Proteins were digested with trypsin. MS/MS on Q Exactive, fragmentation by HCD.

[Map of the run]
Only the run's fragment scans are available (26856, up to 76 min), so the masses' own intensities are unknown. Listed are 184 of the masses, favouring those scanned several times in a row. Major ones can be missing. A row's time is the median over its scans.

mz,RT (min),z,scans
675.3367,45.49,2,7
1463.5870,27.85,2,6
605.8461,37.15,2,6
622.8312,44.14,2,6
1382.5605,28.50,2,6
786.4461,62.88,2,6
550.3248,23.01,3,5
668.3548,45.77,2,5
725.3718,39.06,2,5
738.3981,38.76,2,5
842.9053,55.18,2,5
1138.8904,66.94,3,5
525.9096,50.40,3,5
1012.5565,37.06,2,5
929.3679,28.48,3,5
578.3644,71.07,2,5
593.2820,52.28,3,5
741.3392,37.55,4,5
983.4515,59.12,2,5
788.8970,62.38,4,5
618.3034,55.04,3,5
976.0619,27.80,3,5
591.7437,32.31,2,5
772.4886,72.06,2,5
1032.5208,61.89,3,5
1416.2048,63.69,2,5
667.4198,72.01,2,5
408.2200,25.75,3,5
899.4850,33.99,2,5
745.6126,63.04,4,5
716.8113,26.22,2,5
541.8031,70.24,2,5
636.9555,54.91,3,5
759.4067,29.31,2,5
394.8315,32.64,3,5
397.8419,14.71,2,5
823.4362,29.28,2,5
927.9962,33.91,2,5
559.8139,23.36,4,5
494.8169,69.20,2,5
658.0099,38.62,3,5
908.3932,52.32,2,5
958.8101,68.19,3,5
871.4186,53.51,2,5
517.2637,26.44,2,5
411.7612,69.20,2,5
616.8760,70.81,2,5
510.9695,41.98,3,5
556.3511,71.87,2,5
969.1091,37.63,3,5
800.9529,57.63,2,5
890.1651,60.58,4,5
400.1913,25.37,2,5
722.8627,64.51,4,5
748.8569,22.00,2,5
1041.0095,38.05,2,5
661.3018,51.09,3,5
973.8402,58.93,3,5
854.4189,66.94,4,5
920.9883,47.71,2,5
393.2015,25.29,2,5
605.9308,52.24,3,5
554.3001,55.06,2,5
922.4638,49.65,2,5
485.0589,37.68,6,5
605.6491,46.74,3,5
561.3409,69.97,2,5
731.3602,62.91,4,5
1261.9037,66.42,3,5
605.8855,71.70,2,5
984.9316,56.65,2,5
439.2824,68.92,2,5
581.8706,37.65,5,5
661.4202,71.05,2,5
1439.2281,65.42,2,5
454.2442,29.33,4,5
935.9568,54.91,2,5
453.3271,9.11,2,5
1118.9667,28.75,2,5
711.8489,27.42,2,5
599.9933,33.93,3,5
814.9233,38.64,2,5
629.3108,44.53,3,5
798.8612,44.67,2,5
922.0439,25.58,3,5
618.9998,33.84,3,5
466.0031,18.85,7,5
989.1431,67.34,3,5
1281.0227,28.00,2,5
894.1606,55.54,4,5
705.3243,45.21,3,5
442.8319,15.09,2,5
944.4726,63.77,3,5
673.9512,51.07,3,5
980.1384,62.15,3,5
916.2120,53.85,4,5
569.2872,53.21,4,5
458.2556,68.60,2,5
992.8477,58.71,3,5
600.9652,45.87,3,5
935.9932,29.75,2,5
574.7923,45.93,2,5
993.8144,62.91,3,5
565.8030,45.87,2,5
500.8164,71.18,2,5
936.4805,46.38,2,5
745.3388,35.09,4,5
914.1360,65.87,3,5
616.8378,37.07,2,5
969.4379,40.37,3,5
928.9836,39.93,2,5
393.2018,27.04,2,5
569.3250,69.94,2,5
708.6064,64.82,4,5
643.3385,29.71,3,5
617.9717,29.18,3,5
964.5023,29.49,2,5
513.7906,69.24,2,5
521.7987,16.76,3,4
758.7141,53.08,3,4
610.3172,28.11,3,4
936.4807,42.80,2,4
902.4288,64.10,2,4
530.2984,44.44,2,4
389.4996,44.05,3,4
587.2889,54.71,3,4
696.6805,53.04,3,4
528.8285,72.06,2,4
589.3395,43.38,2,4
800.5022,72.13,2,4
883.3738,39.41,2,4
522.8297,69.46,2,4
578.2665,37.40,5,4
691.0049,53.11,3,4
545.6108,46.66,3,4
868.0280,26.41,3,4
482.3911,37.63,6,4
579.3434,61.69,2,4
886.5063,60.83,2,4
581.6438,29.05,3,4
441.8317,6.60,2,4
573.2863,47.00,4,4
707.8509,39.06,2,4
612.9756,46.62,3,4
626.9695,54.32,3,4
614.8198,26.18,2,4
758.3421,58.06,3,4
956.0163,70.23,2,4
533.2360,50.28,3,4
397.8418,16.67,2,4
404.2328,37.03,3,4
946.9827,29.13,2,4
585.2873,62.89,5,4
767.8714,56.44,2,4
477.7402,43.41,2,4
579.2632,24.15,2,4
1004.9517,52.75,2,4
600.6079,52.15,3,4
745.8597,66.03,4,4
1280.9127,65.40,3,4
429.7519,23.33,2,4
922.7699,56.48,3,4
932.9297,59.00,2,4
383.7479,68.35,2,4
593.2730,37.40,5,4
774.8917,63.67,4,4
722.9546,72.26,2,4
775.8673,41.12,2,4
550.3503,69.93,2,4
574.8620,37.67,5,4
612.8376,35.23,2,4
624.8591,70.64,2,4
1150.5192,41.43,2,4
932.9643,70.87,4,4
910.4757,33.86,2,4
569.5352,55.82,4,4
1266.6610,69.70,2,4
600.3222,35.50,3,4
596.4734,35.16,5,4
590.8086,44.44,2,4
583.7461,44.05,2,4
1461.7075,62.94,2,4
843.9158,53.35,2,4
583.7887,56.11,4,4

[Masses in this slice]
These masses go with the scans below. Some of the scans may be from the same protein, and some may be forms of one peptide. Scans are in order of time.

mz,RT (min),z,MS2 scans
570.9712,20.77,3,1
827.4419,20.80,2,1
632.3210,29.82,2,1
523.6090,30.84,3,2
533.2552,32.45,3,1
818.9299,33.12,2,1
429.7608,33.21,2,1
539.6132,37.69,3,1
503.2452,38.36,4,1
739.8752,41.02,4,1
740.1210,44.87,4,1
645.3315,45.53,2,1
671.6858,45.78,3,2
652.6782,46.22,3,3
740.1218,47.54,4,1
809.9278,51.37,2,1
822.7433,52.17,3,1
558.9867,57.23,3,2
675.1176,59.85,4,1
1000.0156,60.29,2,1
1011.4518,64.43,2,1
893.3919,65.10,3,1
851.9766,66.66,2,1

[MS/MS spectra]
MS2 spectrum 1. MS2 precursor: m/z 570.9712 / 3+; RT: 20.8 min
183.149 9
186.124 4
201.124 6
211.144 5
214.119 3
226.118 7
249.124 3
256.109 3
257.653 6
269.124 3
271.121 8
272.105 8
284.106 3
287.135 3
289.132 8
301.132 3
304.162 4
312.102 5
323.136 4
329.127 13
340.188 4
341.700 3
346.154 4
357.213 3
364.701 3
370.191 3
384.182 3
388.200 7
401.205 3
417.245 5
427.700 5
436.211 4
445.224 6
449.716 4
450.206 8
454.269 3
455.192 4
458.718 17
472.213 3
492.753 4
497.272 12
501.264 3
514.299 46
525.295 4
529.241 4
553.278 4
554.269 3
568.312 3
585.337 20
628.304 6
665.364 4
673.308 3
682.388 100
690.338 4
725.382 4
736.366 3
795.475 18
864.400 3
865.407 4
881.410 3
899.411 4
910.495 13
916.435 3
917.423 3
Top hit: (cam)-C(cam)KVNNKDLPAPIER [30%]; C(cam)KVNNK(cam)DLPAPIER [15%]; C(cam)K(cam)VNNKDLPAPIER [15%]; something else [40%]
Assigned peaks for the leading candidate: 304.162 = y2 | 417.245 = y3 | 514.299 = y4 | 257.653 = y4^2 | 585.337 = y5 | 682.388 = y6 | 341.700 = y6^2 | 795.475 = y7 | 910.495 = y8 | 346.154 = b2 | 445.224 = b3 | 673.308 = b5 | 401.205 = b6^2 | 916.435 = b7 | 458.718 = b7^2 | 287.135 = y2-NH3 | 497.272 = y4-NH3 | 568.312 = y5-NH3 | 665.364 = y6-NH3 | 329.127 = b2-NH3 | 899.411 = b7-NH3 | 449.716 = b7-H2O^2 | 450.206 = b7-NH3^2 | 183.149 = int. LP-CO | 186.124 = int. VN-CO | 211.144 = int. LP | 214.119 = int. VN | 340.188 = int. PIE | 357.213 = int. KDL | 454.269 = int. KDLP | 472.213 = int. NNKD

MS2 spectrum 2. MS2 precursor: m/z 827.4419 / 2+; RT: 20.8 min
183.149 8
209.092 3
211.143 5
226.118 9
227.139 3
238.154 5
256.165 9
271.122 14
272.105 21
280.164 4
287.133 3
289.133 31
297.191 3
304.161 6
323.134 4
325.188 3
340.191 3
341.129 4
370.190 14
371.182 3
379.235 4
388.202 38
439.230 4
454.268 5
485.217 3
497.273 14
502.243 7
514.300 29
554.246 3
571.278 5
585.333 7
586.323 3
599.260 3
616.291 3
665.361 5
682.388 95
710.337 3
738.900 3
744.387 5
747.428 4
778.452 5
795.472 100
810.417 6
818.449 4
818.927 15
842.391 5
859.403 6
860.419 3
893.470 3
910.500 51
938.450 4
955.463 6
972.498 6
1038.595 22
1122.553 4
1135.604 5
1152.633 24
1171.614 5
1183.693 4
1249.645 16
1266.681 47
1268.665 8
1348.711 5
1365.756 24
Top hit: C(cam)KVNNKDLPAPIER [99%]
Assigned peaks: 304.161 = y2 | 514.300 = y4 | 585.333 = y5 | 682.388 = y6 | 795.472 = y7 | 910.500 = y8 | 1038.595 = y9 | 1152.633 = y10 | 1266.681 = y11 | 1365.756 = y12 | 747.428 = y13^2 | 289.133 = b2 | 388.202 = b3 | 502.243 = b4 | 616.291 = b5 | 744.387 = b6 | 859.403 = b7 | 972.498 = b8 | 287.133 = y2-NH3 | 497.273 = y4-NH3 | 665.361 = y6-NH3 | 778.452 = y7-NH3 | 893.470 = y8-NH3 | 1135.604 = y10-NH3 | 1249.645 = y11-NH3 | 1348.711 = y12-NH3 | 738.900 = y13-NH3^2 | 271.122 = b2-H2O | 272.105 = b2-NH3 | 370.190 = b3-H2O | 371.182 = b3-NH3 | 485.217 = b4-NH3 | 599.260 = b5-NH3 | 842.391 = b7-NH3 | 955.463 = b8-NH3 | 1122.553 = b10-H2O | 818.449 = prec-H2O^2 | 818.927 = prec-NH3^2 | 183.149 = int. LP-CO | 211.143 = int. LP | 379.235 = int. LPAP | 454.268 = int. KDLP

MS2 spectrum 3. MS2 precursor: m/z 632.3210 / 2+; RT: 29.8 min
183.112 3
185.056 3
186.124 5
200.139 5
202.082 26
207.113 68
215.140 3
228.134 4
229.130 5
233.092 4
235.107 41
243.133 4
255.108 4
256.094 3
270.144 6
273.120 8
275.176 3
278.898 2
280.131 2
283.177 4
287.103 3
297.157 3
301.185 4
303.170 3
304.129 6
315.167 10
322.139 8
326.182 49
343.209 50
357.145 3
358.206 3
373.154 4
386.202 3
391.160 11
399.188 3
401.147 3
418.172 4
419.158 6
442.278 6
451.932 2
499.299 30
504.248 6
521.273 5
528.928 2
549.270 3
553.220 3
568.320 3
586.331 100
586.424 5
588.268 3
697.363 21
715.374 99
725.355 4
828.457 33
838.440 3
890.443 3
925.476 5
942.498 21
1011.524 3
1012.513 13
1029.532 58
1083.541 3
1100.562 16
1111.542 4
Top hit: YASNLESGVPAR [99%]
Assigned peaks: 343.209 = y3 | 442.278 = y4 | 499.299 = y5 | 586.331 = y6 | 715.374 = y7 | 828.457 = y8 | 942.498 = y9 | 1029.532 = y10 | 1100.562 = y11 | 235.107 = b2 | 322.139 = b3 | 549.270 = b5 | 229.130 = y2-NH3 | 326.182 = y3-NH3 | 568.320 = y6-H2O | 697.363 = y7-H2O | 925.476 = y9-NH3 | 1011.524 = y10-H2O | 1012.513 = y10-NH3 | 1083.541 = y11-NH3 | 304.129 = b3-H2O | 418.172 = b4-H2O | 419.158 = b4-NH3 | 207.113 = a2 | 521.273 = a5 | 200.139 = int. NL-CO | 202.082 = int. SN | 215.140 = int. LE-CO | 228.134 = int. NL | 243.133 = int. LE | 255.108 = int. ASN-H2O | 273.120 = int. ASN | 297.157 = int. SNL-H2O | 315.167 = int. SNL | 386.202 = int. ASNL

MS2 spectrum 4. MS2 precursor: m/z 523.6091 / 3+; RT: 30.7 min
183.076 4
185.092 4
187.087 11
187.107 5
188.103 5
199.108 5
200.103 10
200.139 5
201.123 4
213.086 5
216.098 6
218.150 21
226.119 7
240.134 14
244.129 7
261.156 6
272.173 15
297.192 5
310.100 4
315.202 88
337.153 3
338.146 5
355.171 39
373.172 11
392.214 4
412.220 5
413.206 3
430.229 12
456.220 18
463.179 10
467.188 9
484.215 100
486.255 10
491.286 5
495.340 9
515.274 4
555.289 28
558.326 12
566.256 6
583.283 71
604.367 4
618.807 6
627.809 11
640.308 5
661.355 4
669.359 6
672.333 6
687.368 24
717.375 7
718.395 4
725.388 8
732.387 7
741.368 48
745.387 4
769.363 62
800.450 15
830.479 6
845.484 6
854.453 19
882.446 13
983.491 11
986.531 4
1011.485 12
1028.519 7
Top hit: (+26)-RGDEVWIEKDPAK [90%]
Assigned peaks: 218.150 = y2 | 315.202 = y3 | 430.229 = y4 | 558.326 = y5 | 687.368 = y6 | 800.450 = y7 | 986.531 = y8 | 355.171 = b3 | 484.215 = b4 | 583.283 = b5 | 769.363 = b6 | 882.446 = b7 | 1011.485 = b8 | 627.809 = b10^2 | 200.139 = y2-H2O | 201.123 = y2-NH3 | 297.192 = y3-H2O | 412.220 = y4-H2O | 413.206 = y4-NH3 | 669.359 = y6-H2O | 392.214 = y7-NH3^2 | 338.146 = b3-NH3 | 467.188 = b4-NH3 | 566.256 = b5-NH3 | 618.807 = b10-H2O^2 | 456.220 = a4 | 555.289 = a5 | 741.368 = a6 | 854.453 = a7 | 983.491 = a8 | 185.092 = int. DP-CO | 213.086 = int. DP | 244.129 = int. KD | 373.172 = int. EKD | 486.255 = int. IEKD

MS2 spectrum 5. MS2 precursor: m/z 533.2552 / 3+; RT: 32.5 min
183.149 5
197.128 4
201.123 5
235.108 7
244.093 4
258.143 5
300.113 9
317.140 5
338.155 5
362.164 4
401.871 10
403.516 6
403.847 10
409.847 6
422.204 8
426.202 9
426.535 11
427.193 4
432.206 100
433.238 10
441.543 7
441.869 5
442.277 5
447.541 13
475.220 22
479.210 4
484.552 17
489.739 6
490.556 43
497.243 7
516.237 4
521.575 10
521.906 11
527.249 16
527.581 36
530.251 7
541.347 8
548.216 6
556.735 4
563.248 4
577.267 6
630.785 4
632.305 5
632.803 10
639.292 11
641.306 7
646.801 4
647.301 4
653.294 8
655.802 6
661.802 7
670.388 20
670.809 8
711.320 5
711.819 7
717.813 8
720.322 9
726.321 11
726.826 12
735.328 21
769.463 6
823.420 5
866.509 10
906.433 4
Top hit: no confident match

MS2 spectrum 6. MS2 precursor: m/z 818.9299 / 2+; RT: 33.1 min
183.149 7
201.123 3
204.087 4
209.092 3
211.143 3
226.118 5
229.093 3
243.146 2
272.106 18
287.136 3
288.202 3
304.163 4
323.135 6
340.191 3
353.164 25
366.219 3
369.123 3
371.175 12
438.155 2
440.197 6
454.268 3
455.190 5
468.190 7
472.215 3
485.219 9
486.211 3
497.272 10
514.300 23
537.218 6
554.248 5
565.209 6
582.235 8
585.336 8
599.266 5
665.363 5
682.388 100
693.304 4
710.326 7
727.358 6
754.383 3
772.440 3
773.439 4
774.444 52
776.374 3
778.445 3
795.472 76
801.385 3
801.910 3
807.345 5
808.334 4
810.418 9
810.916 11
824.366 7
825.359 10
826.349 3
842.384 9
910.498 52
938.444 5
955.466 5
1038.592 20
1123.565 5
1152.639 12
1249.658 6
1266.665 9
Against scan 2, this peptide measures about 17.02 Da lighter. The peaks in common include that scan's y2, y4, y5, y6, y7, y8, y9 and y10. Shifted by that mass: that scan's b2 to 272.106, b3 to 371.175, b4 to 485.219, b5 to 599.266, b6 to 727.358.
Top hit: C(pyrocam)KVNNKDLPAPIER [75%]; something else [25%]
Assigned peaks: 304.163 = y2 | 514.300 = y4 | 585.336 = y5 | 682.388 = y6 | 795.472 = y7 | 910.498 = y8 | 1038.592 = y9 | 1152.639 = y10 | 272.106 = b2 | 371.175 = b3 | 485.219 = b4 | 599.266 = b5 | 727.358 = b6 | 842.384 = b7 | 955.466 = b8 | 1123.565 = b10 | 287.136 = y2-NH3 | 497.272 = y4-NH3 | 665.363 = y6-NH3 | 778.445 = y7-NH3 | 1249.658 = y11-NH3 | 353.164 = b3-H2O | 468.190 = b4-NH3 | 582.235 = b5-NH3 | 710.326 = b6-NH3 | 824.366 = b7-H2O | 825.359 = b7-NH3 | 938.444 = b8-NH3 | 810.418 = prec-NH3^2 | 183.149 = int. LP-CO | 211.143 = int. LP | 229.093 = int. NN | 243.146 = int. NK | 454.268 = int. KDLP | 472.215 = int. NNKD | 810.916 = prec-NH3^2+i

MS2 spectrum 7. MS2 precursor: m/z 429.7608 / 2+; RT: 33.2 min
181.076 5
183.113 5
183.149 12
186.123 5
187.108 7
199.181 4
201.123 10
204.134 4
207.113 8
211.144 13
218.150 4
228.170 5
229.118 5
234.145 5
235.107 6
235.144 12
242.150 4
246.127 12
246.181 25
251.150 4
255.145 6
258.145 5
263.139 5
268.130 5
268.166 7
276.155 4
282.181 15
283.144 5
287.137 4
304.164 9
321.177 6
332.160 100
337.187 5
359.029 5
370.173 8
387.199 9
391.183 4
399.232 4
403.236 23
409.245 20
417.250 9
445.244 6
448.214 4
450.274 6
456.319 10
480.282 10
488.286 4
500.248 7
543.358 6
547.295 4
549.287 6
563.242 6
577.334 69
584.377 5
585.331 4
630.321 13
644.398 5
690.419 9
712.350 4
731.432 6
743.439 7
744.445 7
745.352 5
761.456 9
Top hit: PAIPAYVK [99%]
Assigned peaks: 246.181 = y2 | 409.245 = y3 | 480.282 = y4 | 577.334 = y5 | 690.419 = y6 | 761.456 = y7 | 282.181 = b3 | 450.274 = b5 | 228.170 = y2-H2O | 332.160 = int. PAY | 445.244 = int. IPAY

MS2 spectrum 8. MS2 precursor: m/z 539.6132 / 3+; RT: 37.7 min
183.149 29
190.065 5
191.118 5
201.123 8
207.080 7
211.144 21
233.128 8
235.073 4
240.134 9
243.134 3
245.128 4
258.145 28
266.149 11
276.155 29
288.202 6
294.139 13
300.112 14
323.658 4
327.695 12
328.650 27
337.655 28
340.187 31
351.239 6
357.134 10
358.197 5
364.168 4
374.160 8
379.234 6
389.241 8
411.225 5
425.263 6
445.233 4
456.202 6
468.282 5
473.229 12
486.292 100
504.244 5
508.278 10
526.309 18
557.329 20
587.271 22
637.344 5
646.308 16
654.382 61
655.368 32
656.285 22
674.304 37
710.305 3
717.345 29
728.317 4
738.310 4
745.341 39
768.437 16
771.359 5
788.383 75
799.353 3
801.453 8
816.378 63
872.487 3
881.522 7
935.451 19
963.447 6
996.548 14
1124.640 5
Top hit: (cam)-C(cam)RVNSAAFPAPIEK [75%]; something else [25%]
Assigned peaks: 276.155 = y2 | 389.241 = y3 | 486.292 = y4 | 557.329 = y5 | 654.382 = y6 | 327.695 = y6^2 | 801.453 = y7 | 872.487 = y8 | 374.160 = b2 | 473.229 = b3 | 587.271 = b4 | 294.139 = b4^2 | 674.304 = b5 | 337.655 = b5^2 | 745.341 = b6 | 816.378 = b7 | 963.447 = b8 | 258.145 = y2-H2O | 468.282 = y4-H2O | 357.134 = b2-NH3 | 456.202 = b3-NH3 | 328.650 = b5-H2O^2 | 728.317 = b6-NH3 | 364.168 = b6-H2O^2 | 799.353 = b7-NH3 | 190.065 = a1 | 445.233 = a3 | 646.308 = a5 | 717.345 = a6 | 788.383 = a7 | 935.451 = a8 | 183.149 = int. PI-CO | 211.144 = int. PI | 243.134 = int. IE | 245.128 = int. FP | 266.149 = int. PAP | 340.187 = int. PIE | 379.234 = int. PAPI | 411.225 = int. APIE | 508.278 = int. PAPIE

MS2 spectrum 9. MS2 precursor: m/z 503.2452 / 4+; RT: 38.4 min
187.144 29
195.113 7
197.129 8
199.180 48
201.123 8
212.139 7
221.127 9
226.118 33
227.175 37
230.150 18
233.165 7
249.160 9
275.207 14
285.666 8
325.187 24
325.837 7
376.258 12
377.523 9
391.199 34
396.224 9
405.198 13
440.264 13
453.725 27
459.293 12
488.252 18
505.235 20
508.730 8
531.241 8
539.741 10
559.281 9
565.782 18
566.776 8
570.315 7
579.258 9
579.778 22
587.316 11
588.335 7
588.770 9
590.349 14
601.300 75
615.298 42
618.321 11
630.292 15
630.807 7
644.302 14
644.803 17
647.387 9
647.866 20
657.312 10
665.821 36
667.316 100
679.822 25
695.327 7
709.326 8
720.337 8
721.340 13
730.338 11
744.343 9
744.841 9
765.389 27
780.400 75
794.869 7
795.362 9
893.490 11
Top hit: unidentified

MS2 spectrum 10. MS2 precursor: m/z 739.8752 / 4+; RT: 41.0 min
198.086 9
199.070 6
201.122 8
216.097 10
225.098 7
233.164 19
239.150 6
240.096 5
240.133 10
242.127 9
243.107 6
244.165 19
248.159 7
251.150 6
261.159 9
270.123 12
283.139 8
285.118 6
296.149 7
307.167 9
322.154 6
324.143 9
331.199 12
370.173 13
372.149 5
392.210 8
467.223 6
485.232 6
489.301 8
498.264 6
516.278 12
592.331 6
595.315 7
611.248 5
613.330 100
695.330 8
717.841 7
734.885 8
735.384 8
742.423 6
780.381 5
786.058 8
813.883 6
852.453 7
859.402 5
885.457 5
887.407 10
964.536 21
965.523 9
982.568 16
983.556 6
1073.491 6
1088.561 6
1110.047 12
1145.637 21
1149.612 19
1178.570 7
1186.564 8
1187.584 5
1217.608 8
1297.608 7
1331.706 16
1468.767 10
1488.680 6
Top hit: SSQSLVHSNGNTYLHWYLQKPGQSPK [90%]
Assigned peaks: 244.165 = y2 | 331.199 = y3 | 516.278 = y5 | 613.330 = y6 | 307.167 = y6^2 | 982.568 = y9 | 1145.637 = y10 | 1331.706 = y11 | 1468.767 = y12 | 734.885 = y12^2 | 885.457 = y23^3 | 1488.680 = b14 | 498.264 = y5-H2O | 595.315 = y6-H2O | 852.453 = y8-NH3 | 965.523 = y9-NH3 | 285.118 = b3-H2O | 372.149 = b4-H2O | 485.232 = b5-H2O | 735.384 = prec-H2O^4 | 198.086 = int. SQ-H2O | 201.122 = int. SL | 216.097 = int. SQ | 225.098 = int. HS | 251.150 = int. LH | 283.139 = int. PGQ | 296.149 = int. HW-CO | 324.143 = int. HW | 370.173 = int. PGQS | 467.223 = int. PGQSP

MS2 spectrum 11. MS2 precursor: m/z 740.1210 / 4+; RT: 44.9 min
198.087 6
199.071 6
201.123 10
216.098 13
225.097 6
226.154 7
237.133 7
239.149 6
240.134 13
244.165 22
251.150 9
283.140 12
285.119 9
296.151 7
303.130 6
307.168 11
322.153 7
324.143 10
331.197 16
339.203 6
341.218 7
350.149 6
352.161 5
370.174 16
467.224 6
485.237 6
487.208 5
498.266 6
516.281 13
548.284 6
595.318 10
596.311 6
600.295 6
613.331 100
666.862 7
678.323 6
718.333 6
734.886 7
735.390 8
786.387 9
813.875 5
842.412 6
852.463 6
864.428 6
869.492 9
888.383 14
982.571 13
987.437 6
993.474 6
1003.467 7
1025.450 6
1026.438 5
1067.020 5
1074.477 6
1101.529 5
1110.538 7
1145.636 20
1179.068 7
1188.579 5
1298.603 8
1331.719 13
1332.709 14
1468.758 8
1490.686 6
Compared with scan 10, this peptide measures about 0.98 Da heavier. The peaks in common include that scan's y5, y6, y6^2, y9, y10, y11, y12 and y12^2.
Top hit: SSQSLVHSN(deam)GNTYLHWYLQKPGQSPK [70%]; SSQSLVHSNGN(deam)TYLHWYLQKPGQSPK [15%]; something else [15%]
Assigned peaks for the leading candidate: 244.165 = y2 | 331.197 = y3 | 516.281 = y5 | 613.331 = y6 | 307.168 = y6^2 | 869.492 = y8 | 982.571 = y9 | 1145.636 = y10 | 1331.719 = y11 | 1468.758 = y12 | 734.886 = y12^2 | 303.130 = b3 | 813.875 = b15^2 | 226.154 = y2-H2O | 498.266 = y5-H2O | 595.318 = y6-H2O | 596.311 = y6-NH3 | 852.463 = y8-NH3 | 1101.529 = y19-NH3^2 | 285.119 = b3-H2O | 485.237 = b5-H2O | 198.087 = int. SQ-H2O | 201.123 = int. SL | 216.098 = int. SQ | 225.097 = int. HS | 237.133 = int. VH | 251.150 = int. LH | 283.140 = int. PGQ | 322.153 = int. WY-CO | 350.149 = int. WY | 370.174 = int. PGQS | 467.224 = int. PGQSP | 487.208 = int. HWY | 600.295 = int. YLHW | 735.390 = y12^2+i

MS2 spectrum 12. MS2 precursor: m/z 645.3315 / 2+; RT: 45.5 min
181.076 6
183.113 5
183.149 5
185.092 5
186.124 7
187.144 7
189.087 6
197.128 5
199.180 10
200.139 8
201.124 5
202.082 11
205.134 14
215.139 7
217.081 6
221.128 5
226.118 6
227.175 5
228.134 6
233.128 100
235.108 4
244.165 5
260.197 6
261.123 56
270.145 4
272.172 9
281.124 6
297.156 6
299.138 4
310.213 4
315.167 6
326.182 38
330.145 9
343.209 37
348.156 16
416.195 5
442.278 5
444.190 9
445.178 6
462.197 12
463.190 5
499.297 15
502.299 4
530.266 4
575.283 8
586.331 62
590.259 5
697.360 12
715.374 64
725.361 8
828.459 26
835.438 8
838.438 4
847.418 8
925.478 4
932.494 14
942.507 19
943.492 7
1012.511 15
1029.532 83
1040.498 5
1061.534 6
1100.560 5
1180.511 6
Compared with scan 3, this peptide measures about 26.02 Da heavier. The peaks in common include scan 3's y3, y4, y5, y6, y7, y8, y9 and y10. Shifted by that mass: that scan's b2 to 261.123, b3 to 348.156, b5 to 575.283.
Top hit: (+26)-YASNLESGVPAR [90%]
Assigned peaks: 343.209 = y3 | 442.278 = y4 | 499.297 = y5 | 586.331 = y6 | 715.374 = y7 | 828.459 = y8 | 942.507 = y9 | 1029.532 = y10 | 261.123 = b2 | 348.156 = b3 | 462.197 = b4 | 575.283 = b5 | 326.182 = y3-NH3 | 697.360 = y7-H2O | 925.478 = y9-NH3 | 1012.511 = y10-NH3 | 330.145 = b3-H2O | 444.190 = b4-H2O | 233.128 = a2 | 189.087 = int. ES-CO | 197.128 = int. VP | 200.139 = int. NL-CO | 202.082 = int. SN | 217.081 = int. ES | 228.134 = int. NL | 297.156 = int. SNL-H2O | 315.167 = int. SNL

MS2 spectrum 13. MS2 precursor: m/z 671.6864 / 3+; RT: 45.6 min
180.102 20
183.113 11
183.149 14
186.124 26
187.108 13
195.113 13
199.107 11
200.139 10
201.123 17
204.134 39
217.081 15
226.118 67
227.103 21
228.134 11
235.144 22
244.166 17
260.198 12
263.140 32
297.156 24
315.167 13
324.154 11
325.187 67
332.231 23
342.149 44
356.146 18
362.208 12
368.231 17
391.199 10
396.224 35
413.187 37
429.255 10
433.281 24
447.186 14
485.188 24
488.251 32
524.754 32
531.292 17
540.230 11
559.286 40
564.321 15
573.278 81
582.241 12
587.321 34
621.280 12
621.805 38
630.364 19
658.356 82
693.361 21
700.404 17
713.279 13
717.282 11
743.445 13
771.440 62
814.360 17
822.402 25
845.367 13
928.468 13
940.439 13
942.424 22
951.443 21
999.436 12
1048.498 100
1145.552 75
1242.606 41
Top hit: APQVYVLPPPEEEMTKK(cam) [75%]; something else [25%]
Assigned peaks: 204.134 = y1 | 332.231 = y2 | 433.281 = y3 | 564.321 = y4 | 693.361 = y5 | 822.402 = y6 | 951.443 = y7 | 1048.498 = y8 | 524.754 = y8^2 | 1145.552 = y9 | 573.278 = y9^2 | 1242.606 = y10 | 621.805 = y10^2 | 297.156 = b3 | 396.224 = b4 | 559.286 = b5 | 658.356 = b6 | 771.440 = b7 | 186.124 = y1-H2O | 187.108 = y1-NH3 | 368.231 = a4 | 531.292 = a5 | 630.364 = a6 | 743.445 = a7 | 195.113 = int. PP | 199.107 = int. PE-CO | 200.139 = int. QV-CO | 226.118 = int. PQ | 227.103 = int. PE | 228.134 = int. QV | 235.144 = int. VY-CO | 263.140 = int. VY | 324.154 = int. PPE | 325.187 = int. PQV | 356.146 = int. PEE | 362.208 = int. VYV | 391.199 = int. QVY | 485.188 = int. PEEE | 488.251 = int. PQVY | 582.241 = int. PPEEE | 587.321 = int. PQVYV | 700.404 = int. PQVYVL | 713.279 = int. PPEEEM

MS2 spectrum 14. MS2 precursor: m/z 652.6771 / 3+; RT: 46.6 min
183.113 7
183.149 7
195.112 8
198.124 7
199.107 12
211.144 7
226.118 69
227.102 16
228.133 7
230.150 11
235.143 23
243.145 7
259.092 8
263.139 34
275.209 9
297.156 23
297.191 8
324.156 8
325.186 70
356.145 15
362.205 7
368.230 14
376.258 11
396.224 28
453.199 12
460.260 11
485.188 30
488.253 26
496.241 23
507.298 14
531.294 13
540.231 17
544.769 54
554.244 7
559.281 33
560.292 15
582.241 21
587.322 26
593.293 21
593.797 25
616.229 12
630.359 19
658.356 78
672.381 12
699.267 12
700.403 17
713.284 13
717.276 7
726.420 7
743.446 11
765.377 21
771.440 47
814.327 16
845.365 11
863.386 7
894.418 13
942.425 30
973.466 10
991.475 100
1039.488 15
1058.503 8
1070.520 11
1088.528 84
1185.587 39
Top hit: APQVYVLPPPEEEMTKK [99%]
Assigned peaks: 275.209 = y2 | 376.258 = y3 | 507.298 = y4 | 765.377 = y6 | 894.418 = y7 | 991.475 = y8 | 496.241 = y8^2 | 1088.528 = y9 | 544.769 = y9^2 | 1185.587 = y10 | 593.293 = y10^2 | 297.156 = b3 | 396.224 = b4 | 559.281 = b5 | 658.356 = b6 | 771.440 = b7 | 973.466 = y8-H2O | 1070.520 = y9-H2O | 368.230 = a4 | 531.294 = a5 | 630.359 = a6 | 743.446 = a7 | 183.149 = int. LP-CO | 195.112 = int. PP | 198.124 = int. PQ-CO | 199.107 = int. PE-CO | 211.144 = int. LP | 226.118 = int. PQ | 227.102 = int. PE | 228.133 = int. QV | 230.150 = int. TK | 235.143 = int. VY-CO | 259.092 = int. EE | 263.139 = int. VY | 324.156 = int. PPE | 325.186 = int. PQV | 356.145 = int. PEE | 362.205 = int. VYV | 453.199 = int. PPEE | 485.188 = int. PEEE | 488.253 = int. PQVY | 582.241 = int. PPEEE | 587.322 = int. PQVYV | 616.229 = int. PEEEM | 700.403 = int. PQVYVL | 713.284 = int. PPEEEM | 717.276 = int. PEEEMT | 593.797 = y10^2+i

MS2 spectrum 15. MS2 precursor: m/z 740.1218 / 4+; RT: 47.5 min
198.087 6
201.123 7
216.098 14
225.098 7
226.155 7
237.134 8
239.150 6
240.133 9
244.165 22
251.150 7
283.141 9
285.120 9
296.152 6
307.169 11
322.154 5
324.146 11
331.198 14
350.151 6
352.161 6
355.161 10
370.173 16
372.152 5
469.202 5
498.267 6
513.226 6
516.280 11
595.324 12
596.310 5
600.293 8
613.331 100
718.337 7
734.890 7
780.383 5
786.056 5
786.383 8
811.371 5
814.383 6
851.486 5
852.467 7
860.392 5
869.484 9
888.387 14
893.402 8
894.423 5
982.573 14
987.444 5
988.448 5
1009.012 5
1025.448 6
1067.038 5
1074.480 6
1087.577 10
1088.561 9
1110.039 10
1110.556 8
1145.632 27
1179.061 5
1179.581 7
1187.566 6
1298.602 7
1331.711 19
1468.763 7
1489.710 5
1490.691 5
Relative to scan 10, this peptide measures about 0.99 Da heavier. The peaks in common include that scan's y5, y6, y6^2, y9, y10, y11, y12 and y12^2.
Top hit: SSQSLVHSN(deam)GNTYLHWYLQKPGQSPK [80%]; something else [20%]
Assigned peaks: 244.165 = y2 | 331.198 = y3 | 516.280 = y5 | 613.331 = y6 | 307.169 = y6^2 | 869.484 = y8 | 982.573 = y9 | 1145.632 = y10 | 1331.711 = y11 | 1468.763 = y12 | 734.890 = y12^2 | 1009.012 = y17^2 | 1110.039 = y19^2 | 786.056 = y20^3 | 1489.710 = b14 | 988.448 = b17^2 | 226.155 = y2-H2O | 498.267 = y5-H2O | 595.324 = y6-H2O | 596.310 = y6-NH3 | 852.467 = y8-NH3 | 285.120 = b3-H2O | 372.152 = b4-H2O | 198.087 = int. SQ-H2O | 201.123 = int. SL | 216.098 = int. SQ | 225.098 = int. HS | 237.134 = int. VH | 251.150 = int. LH | 283.141 = int. PGQ | 296.152 = int. HW-CO | 322.154 = int. WY-CO | 324.146 = int. HW | 350.151 = int. WY | 370.173 = int. PGQS | 600.293 = int. YLHW | 786.383 = y20^3+i

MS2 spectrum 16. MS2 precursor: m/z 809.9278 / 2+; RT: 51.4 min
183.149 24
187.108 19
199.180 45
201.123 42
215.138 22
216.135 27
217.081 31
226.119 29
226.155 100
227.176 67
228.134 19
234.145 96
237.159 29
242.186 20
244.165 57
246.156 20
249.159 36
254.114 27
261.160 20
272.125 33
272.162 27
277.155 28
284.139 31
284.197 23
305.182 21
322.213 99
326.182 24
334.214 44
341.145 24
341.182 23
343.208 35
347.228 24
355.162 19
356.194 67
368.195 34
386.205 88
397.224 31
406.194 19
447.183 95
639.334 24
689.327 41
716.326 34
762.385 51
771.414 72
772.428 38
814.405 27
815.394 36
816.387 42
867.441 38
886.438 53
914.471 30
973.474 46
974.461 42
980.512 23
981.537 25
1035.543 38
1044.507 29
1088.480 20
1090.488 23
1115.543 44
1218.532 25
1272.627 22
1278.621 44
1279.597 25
Top hit: (+26)-SGTSPKPWIYEISK [60%]; something else [40%]
Assigned peaks: 234.145 = y2 | 347.228 = y3 | 639.334 = y5 | 1035.543 = y8 | 272.125 = b3 | 341.182 = b7^2 | 867.441 = b8 | 980.512 = b9 | 1272.627 = b11 | 216.135 = y2-H2O | 254.114 = b3-H2O | 341.145 = b4-H2O

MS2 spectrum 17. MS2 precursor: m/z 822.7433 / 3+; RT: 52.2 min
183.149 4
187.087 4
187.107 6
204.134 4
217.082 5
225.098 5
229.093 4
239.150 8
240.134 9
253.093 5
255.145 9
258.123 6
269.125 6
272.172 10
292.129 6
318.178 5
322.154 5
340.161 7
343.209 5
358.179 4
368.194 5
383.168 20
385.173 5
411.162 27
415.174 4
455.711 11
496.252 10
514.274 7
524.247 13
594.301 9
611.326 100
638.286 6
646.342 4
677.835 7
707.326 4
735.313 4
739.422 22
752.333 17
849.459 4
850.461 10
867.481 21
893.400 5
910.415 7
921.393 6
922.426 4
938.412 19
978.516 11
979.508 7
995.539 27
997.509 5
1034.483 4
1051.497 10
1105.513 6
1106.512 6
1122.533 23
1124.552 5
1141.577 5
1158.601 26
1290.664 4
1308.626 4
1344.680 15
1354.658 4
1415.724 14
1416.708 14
Top hit: ASDHINNWLAWYQQKPGNAPR [99%]
Assigned peaks: 272.172 = y2 | 343.209 = y3 | 514.274 = y5 | 611.326 = y6 | 739.422 = y7 | 867.481 = y8 | 995.539 = y9 | 1158.601 = y10 | 1344.680 = y11 | 1415.724 = y12 | 411.162 = b4 | 524.247 = b5 | 638.286 = b6 | 752.333 = b7 | 938.412 = b8 | 1051.497 = b9 | 1122.533 = b10 | 255.145 = y2-NH3 | 594.301 = y6-NH3 | 850.461 = y8-NH3 | 978.516 = y9-NH3 | 1141.577 = y10-NH3 | 735.313 = b7-NH3 | 921.393 = b8-NH3 | 1105.513 = b10-NH3 | 383.168 = a4 | 496.252 = a5 | 910.415 = a8 | 225.098 = int. DH-CO | 229.093 = int. NN | 253.093 = int. DH | 258.123 = int. AW | 269.125 = int. PGN | 292.129 = int. YQ | 340.161 = int. PGNA | 415.174 = int. NNW | 1106.512 = b10-NH3+i

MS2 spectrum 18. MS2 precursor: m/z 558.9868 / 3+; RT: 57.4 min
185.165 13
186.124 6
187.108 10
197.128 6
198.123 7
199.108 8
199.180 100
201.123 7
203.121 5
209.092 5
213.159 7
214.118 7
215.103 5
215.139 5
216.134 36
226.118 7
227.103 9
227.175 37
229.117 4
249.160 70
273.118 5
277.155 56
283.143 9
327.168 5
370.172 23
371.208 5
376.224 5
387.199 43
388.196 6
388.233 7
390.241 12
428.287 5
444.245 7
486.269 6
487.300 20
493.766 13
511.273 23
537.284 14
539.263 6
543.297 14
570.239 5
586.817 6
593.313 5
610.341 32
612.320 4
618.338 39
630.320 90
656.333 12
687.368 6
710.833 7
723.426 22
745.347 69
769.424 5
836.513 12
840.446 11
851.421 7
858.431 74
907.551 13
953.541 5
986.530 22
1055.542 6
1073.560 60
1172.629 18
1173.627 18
Top hit: LIYLVSKLDSGVPDR [99%]
Assigned peaks: 387.199 = y3 | 486.269 = y4 | 630.320 = y6 | 745.347 = y7 | 858.431 = y8 | 986.530 = y9 | 493.766 = y9^2 | 1073.560 = y10 | 537.284 = y10^2 | 1172.629 = y11 | 586.817 = y11^2 | 227.175 = b2 | 390.241 = b3 | 273.118 = y2-NH3 | 370.172 = y3-NH3 | 1055.542 = y10-H2O | 199.180 = a2 | 185.165 = int. LV-CO | 187.108 = int. VS | 197.128 = int. VP | 198.123 = int. SK-H2O | 201.123 = int. LD-CO | 213.159 = int. LV | 216.134 = int. SK | 229.117 = int. LD | 249.160 = int. IY-CO | 277.155 = int. IY | 376.224 = int. YLV | 428.287 = int. LVSK | 444.245 = int. SKLD | 1173.627 = y11+i

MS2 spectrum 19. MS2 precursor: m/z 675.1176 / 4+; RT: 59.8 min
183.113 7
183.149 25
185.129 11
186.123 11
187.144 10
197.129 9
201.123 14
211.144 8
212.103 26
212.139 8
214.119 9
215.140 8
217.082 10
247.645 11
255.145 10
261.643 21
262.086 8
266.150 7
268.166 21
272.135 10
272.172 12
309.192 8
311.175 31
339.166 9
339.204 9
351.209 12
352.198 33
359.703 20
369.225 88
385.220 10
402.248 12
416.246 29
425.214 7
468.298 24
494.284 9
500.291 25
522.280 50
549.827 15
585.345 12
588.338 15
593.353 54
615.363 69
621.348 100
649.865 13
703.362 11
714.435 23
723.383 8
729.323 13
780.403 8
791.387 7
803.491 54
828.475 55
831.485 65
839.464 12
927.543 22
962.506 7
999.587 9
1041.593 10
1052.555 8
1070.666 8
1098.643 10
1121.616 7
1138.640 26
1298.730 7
Top hit: RDLHVPIPAVAEM(ox)NPNVNVFVPPR [99%]
Assigned peaks: 272.172 = y2 | 369.225 = y3 | 468.298 = y4 | 615.363 = y5 | 714.435 = y6 | 828.475 = y7 | 927.543 = y8 | 1041.593 = y9 | 1138.640 = y10 | 272.135 = b2 | 385.220 = b3 | 522.280 = b4 | 261.643 = b4^2 | 621.348 = b5 | 311.175 = b5^2 | 359.703 = b6^2 | 831.485 = b7 | 416.246 = b7^2 | 500.291 = b9^2 | 1098.643 = b10 | 549.827 = b10^2 | 585.345 = b11^2 | 1298.730 = b12 | 649.865 = b12^2 | 723.383 = b13^2 | 780.403 = b14^2 | 255.145 = y2-NH3 | 352.198 = y3-NH3 | 1121.616 = y10-NH3 | 494.284 = a4 | 593.353 = a5 | 803.491 = a7 | 183.149 = int. PI-CO | 186.123 = int. NV-CO | 197.129 = int. VP | 211.144 = int. PI | 212.103 = int. NP | 214.119 = int. NV | 262.086 = int. M(ox)N | 268.166 = int. PAV | 339.204 = int. PAVA | 425.214 = int. NPNV

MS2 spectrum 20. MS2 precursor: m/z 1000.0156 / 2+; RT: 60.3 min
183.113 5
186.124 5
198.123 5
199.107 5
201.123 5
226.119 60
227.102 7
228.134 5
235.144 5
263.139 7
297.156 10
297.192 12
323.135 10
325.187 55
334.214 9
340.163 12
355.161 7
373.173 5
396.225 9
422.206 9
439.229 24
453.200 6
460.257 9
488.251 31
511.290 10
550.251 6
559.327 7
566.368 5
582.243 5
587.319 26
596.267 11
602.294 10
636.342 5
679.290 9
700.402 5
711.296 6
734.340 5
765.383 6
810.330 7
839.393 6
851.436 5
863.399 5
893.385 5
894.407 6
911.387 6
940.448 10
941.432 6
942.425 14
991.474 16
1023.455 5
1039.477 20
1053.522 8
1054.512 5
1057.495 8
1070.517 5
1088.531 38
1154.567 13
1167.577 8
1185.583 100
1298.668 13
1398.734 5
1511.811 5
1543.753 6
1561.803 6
Relative to scan 14, this peptide measures about 43.01 Da heavier. Shared peaks include scan 14's y6, y8, y9 and y10. Shifted by that mass: that scan's b3 to 340.163, b4 to 439.229, b5 to 602.294.
Top hit: (carb)-APQVYVLPPPEEEMTKK [85%]; something else [15%]
Assigned peaks: 636.342 = y5 | 765.383 = y6 | 991.474 = y8 | 1088.531 = y9 | 1185.583 = y10 | 1298.668 = y11 | 340.163 = b3 | 439.229 = b4 | 602.294 = b5 | 1070.517 = y9-H2O | 1167.577 = y10-H2O | 323.135 = b3-NH3 | 422.206 = b4-NH3 | 325.187 = int. PQV | 453.200 = int. PPEE | 488.251 = int. PQVY | 550.251 = int. PPPEE | 582.243 = int. PPEEE | 587.319 = int. PQVYV | 679.290 = int. PPPEEE | 700.402 = int. PQVYVL

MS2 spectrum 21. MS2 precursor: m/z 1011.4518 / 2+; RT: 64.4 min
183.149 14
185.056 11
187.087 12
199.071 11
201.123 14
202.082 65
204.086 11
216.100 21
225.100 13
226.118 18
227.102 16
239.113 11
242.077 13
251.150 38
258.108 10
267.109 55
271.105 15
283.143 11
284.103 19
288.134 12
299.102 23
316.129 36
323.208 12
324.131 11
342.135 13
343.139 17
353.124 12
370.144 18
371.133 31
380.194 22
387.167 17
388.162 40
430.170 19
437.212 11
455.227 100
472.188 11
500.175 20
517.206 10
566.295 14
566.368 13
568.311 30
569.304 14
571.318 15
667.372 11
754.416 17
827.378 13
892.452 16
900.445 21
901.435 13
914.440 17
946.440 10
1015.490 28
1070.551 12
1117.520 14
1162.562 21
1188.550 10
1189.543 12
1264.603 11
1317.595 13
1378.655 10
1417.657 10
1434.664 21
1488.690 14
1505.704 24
Top hit: SNWEAGNTFTC(cam)SVLHEGL [99%]
Assigned peaks: 455.227 = y4 | 568.311 = y5 | 667.372 = y6 | 754.416 = y7 | 914.440 = y8 | 1015.490 = y9 | 1162.562 = y10 | 1434.664 = y13 | 1505.704 = y14 | 202.082 = b2 | 388.162 = b3 | 517.206 = b4 | 437.212 = y4-H2O | 1417.657 = y13-NH3 | 1488.690 = y14-NH3 | 185.056 = b2-NH3 | 371.133 = b3-NH3 | 500.175 = b4-NH3 | 258.108 = int. EAG | 324.131 = int. HEG | 380.194 = int. LHE | 387.167 = int. WEA | 430.170 = int. NWE

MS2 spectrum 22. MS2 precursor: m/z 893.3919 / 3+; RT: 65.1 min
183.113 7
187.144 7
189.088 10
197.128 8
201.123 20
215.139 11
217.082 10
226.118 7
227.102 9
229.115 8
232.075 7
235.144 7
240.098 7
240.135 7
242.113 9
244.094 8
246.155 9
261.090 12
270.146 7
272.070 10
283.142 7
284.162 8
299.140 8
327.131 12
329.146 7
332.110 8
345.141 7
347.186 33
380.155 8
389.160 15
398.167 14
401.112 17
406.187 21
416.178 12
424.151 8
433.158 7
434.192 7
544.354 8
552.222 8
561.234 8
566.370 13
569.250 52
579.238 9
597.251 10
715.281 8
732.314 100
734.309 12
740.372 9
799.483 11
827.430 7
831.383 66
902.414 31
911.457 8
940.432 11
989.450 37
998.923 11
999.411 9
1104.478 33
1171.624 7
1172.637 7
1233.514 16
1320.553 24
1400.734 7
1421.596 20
Top hit: SSSTAYMELSSLTSEDSAVYYC(cam)AR [99%]
Assigned peaks: 246.155 = y2 | 406.187 = y3 | 569.250 = y4 | 732.314 = y5 | 831.383 = y6 | 902.414 = y7 | 989.450 = y8 | 1104.478 = y9 | 1233.514 = y10 | 1320.553 = y11 | 1421.596 = y12 | 434.192 = b5 | 597.251 = b6 | 389.160 = y3-NH3 | 552.222 = y4-NH3 | 715.281 = y5-NH3 | 244.094 = b3-H2O | 345.141 = b4-H2O | 416.178 = b5-H2O | 579.238 = b6-H2O | 183.113 = int. LS-H2O | 187.144 = int. LT-CO | 189.088 = int. ST | 197.128 = int. LT-H2O | 201.123 = int. LS | 215.139 = int. LT | 217.082 = int. SE | 232.075 = int. C(cam)A | 261.090 = int. ME | 332.110 = int. SED | 424.151 = int. YME | 433.158 = int. TSED

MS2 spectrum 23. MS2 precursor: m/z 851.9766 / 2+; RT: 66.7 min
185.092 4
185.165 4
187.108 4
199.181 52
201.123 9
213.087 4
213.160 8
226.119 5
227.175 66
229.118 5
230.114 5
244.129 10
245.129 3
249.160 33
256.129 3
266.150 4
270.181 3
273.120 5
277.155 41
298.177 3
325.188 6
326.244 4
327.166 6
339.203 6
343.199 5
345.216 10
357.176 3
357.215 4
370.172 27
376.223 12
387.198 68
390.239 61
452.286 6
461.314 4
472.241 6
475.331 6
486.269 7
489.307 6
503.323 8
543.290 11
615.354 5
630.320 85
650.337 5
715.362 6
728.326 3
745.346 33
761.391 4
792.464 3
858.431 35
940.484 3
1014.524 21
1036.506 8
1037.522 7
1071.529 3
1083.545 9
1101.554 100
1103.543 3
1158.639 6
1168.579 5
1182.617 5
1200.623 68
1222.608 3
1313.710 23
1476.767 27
Relative to scan 18, the neutral mass is about 28.00 Da heavier. The peaks in common include that scan's b2, b3, y3, y4, y6, y7 and y8. Shifted by that mass: scan 18's y9 to 1014.524, y10 to 1101.554, y11 to 1200.623.
Top hit: LIYLVSK(fo)LDSGVPDR [90%]
Assigned peaks: 387.198 = y3 | 486.269 = y4 | 543.290 = y5 | 630.320 = y6 | 745.346 = y7 | 858.431 = y8 | 1014.524 = y9 | 1101.554 = y10 | 1200.623 = y11 | 1313.710 = y12 | 1476.767 = y13 | 227.175 = b2 | 390.239 = b3 | 503.323 = b4 | 273.120 = y2-NH3 | 370.172 = y3-NH3 | 728.326 = y7-NH3 | 1083.545 = y10-H2O | 1182.617 = y11-H2O | 199.181 = a2 | 475.331 = a4 | 185.092 = int. PD-CO | 185.165 = int. LV-CO | 187.108 = int. VS | 201.123 = int. LD-CO | 213.087 = int. PD | 213.160 = int. LV | 226.119 = int. SK(fo)-H2O | 229.118 = int. LD | 244.129 = int. SK(fo) | 249.160 = int. IY-CO | 270.181 = int. K(fo)L | 277.155 = int. IY | 325.188 = int. VSK(fo)-H2O | 339.203 = int. SK(fo)L-H2O | 343.199 = int. VSK(fo) | 357.215 = int. SK(fo)L | 376.223 = int. YLV | 472.241 = int. SK(fo)LD | 489.307 = int. IYLV

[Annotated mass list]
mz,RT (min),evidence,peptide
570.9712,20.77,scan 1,(cam)-C(cam)KVNNKDLPAPIER (only a guess)
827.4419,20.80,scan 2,C(cam)KVNNKDLPAPIER
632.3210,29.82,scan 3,YASNLESGVPAR
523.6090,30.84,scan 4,(+26)-RGDEVWIEKDPAK
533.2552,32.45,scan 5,unknown
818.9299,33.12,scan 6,C(pyrocam)KVNNKDLPAPIER (uncertain)
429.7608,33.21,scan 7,PAIPAYVK
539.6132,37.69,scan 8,(cam)-C(cam)RVNSAAFPAPIEK (uncertain)
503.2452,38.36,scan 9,unknown
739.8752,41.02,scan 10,SSQSLVHSNGNTYLHWYLQKPGQSPK
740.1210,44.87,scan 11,SSQSLVHSN(deam)GNTYLHWYLQKPGQSPK (site uncertain)
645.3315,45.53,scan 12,(+26)-YASNLESGVPAR
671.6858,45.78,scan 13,APQVYVLPPPEEEMTKK(cam) (uncertain)
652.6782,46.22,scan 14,APQVYVLPPPEEEMTKK
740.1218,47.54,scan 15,SSQSLVHSN(deam)GNTYLHWYLQKPGQSPK (uncertain)
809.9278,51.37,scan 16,(+26)-SGTSPKPWIYEISK (uncertain)
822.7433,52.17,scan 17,ASDHINNWLAWYQQKPGNAPR
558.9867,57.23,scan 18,LIYLVSKLDSGVPDR
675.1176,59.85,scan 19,RDLHVPIPAVAEM(ox)NPNVNVFVPPR
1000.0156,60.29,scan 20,(carb)-APQVYVLPPPEEEMTKK
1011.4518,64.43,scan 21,SNWEAGNTFTC(cam)SVLHEGL
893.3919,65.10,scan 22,SSSTAYMELSSLTSEDSAVYYC(cam)AR
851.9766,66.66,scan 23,LIYLVSK(fo)LDSGVPDR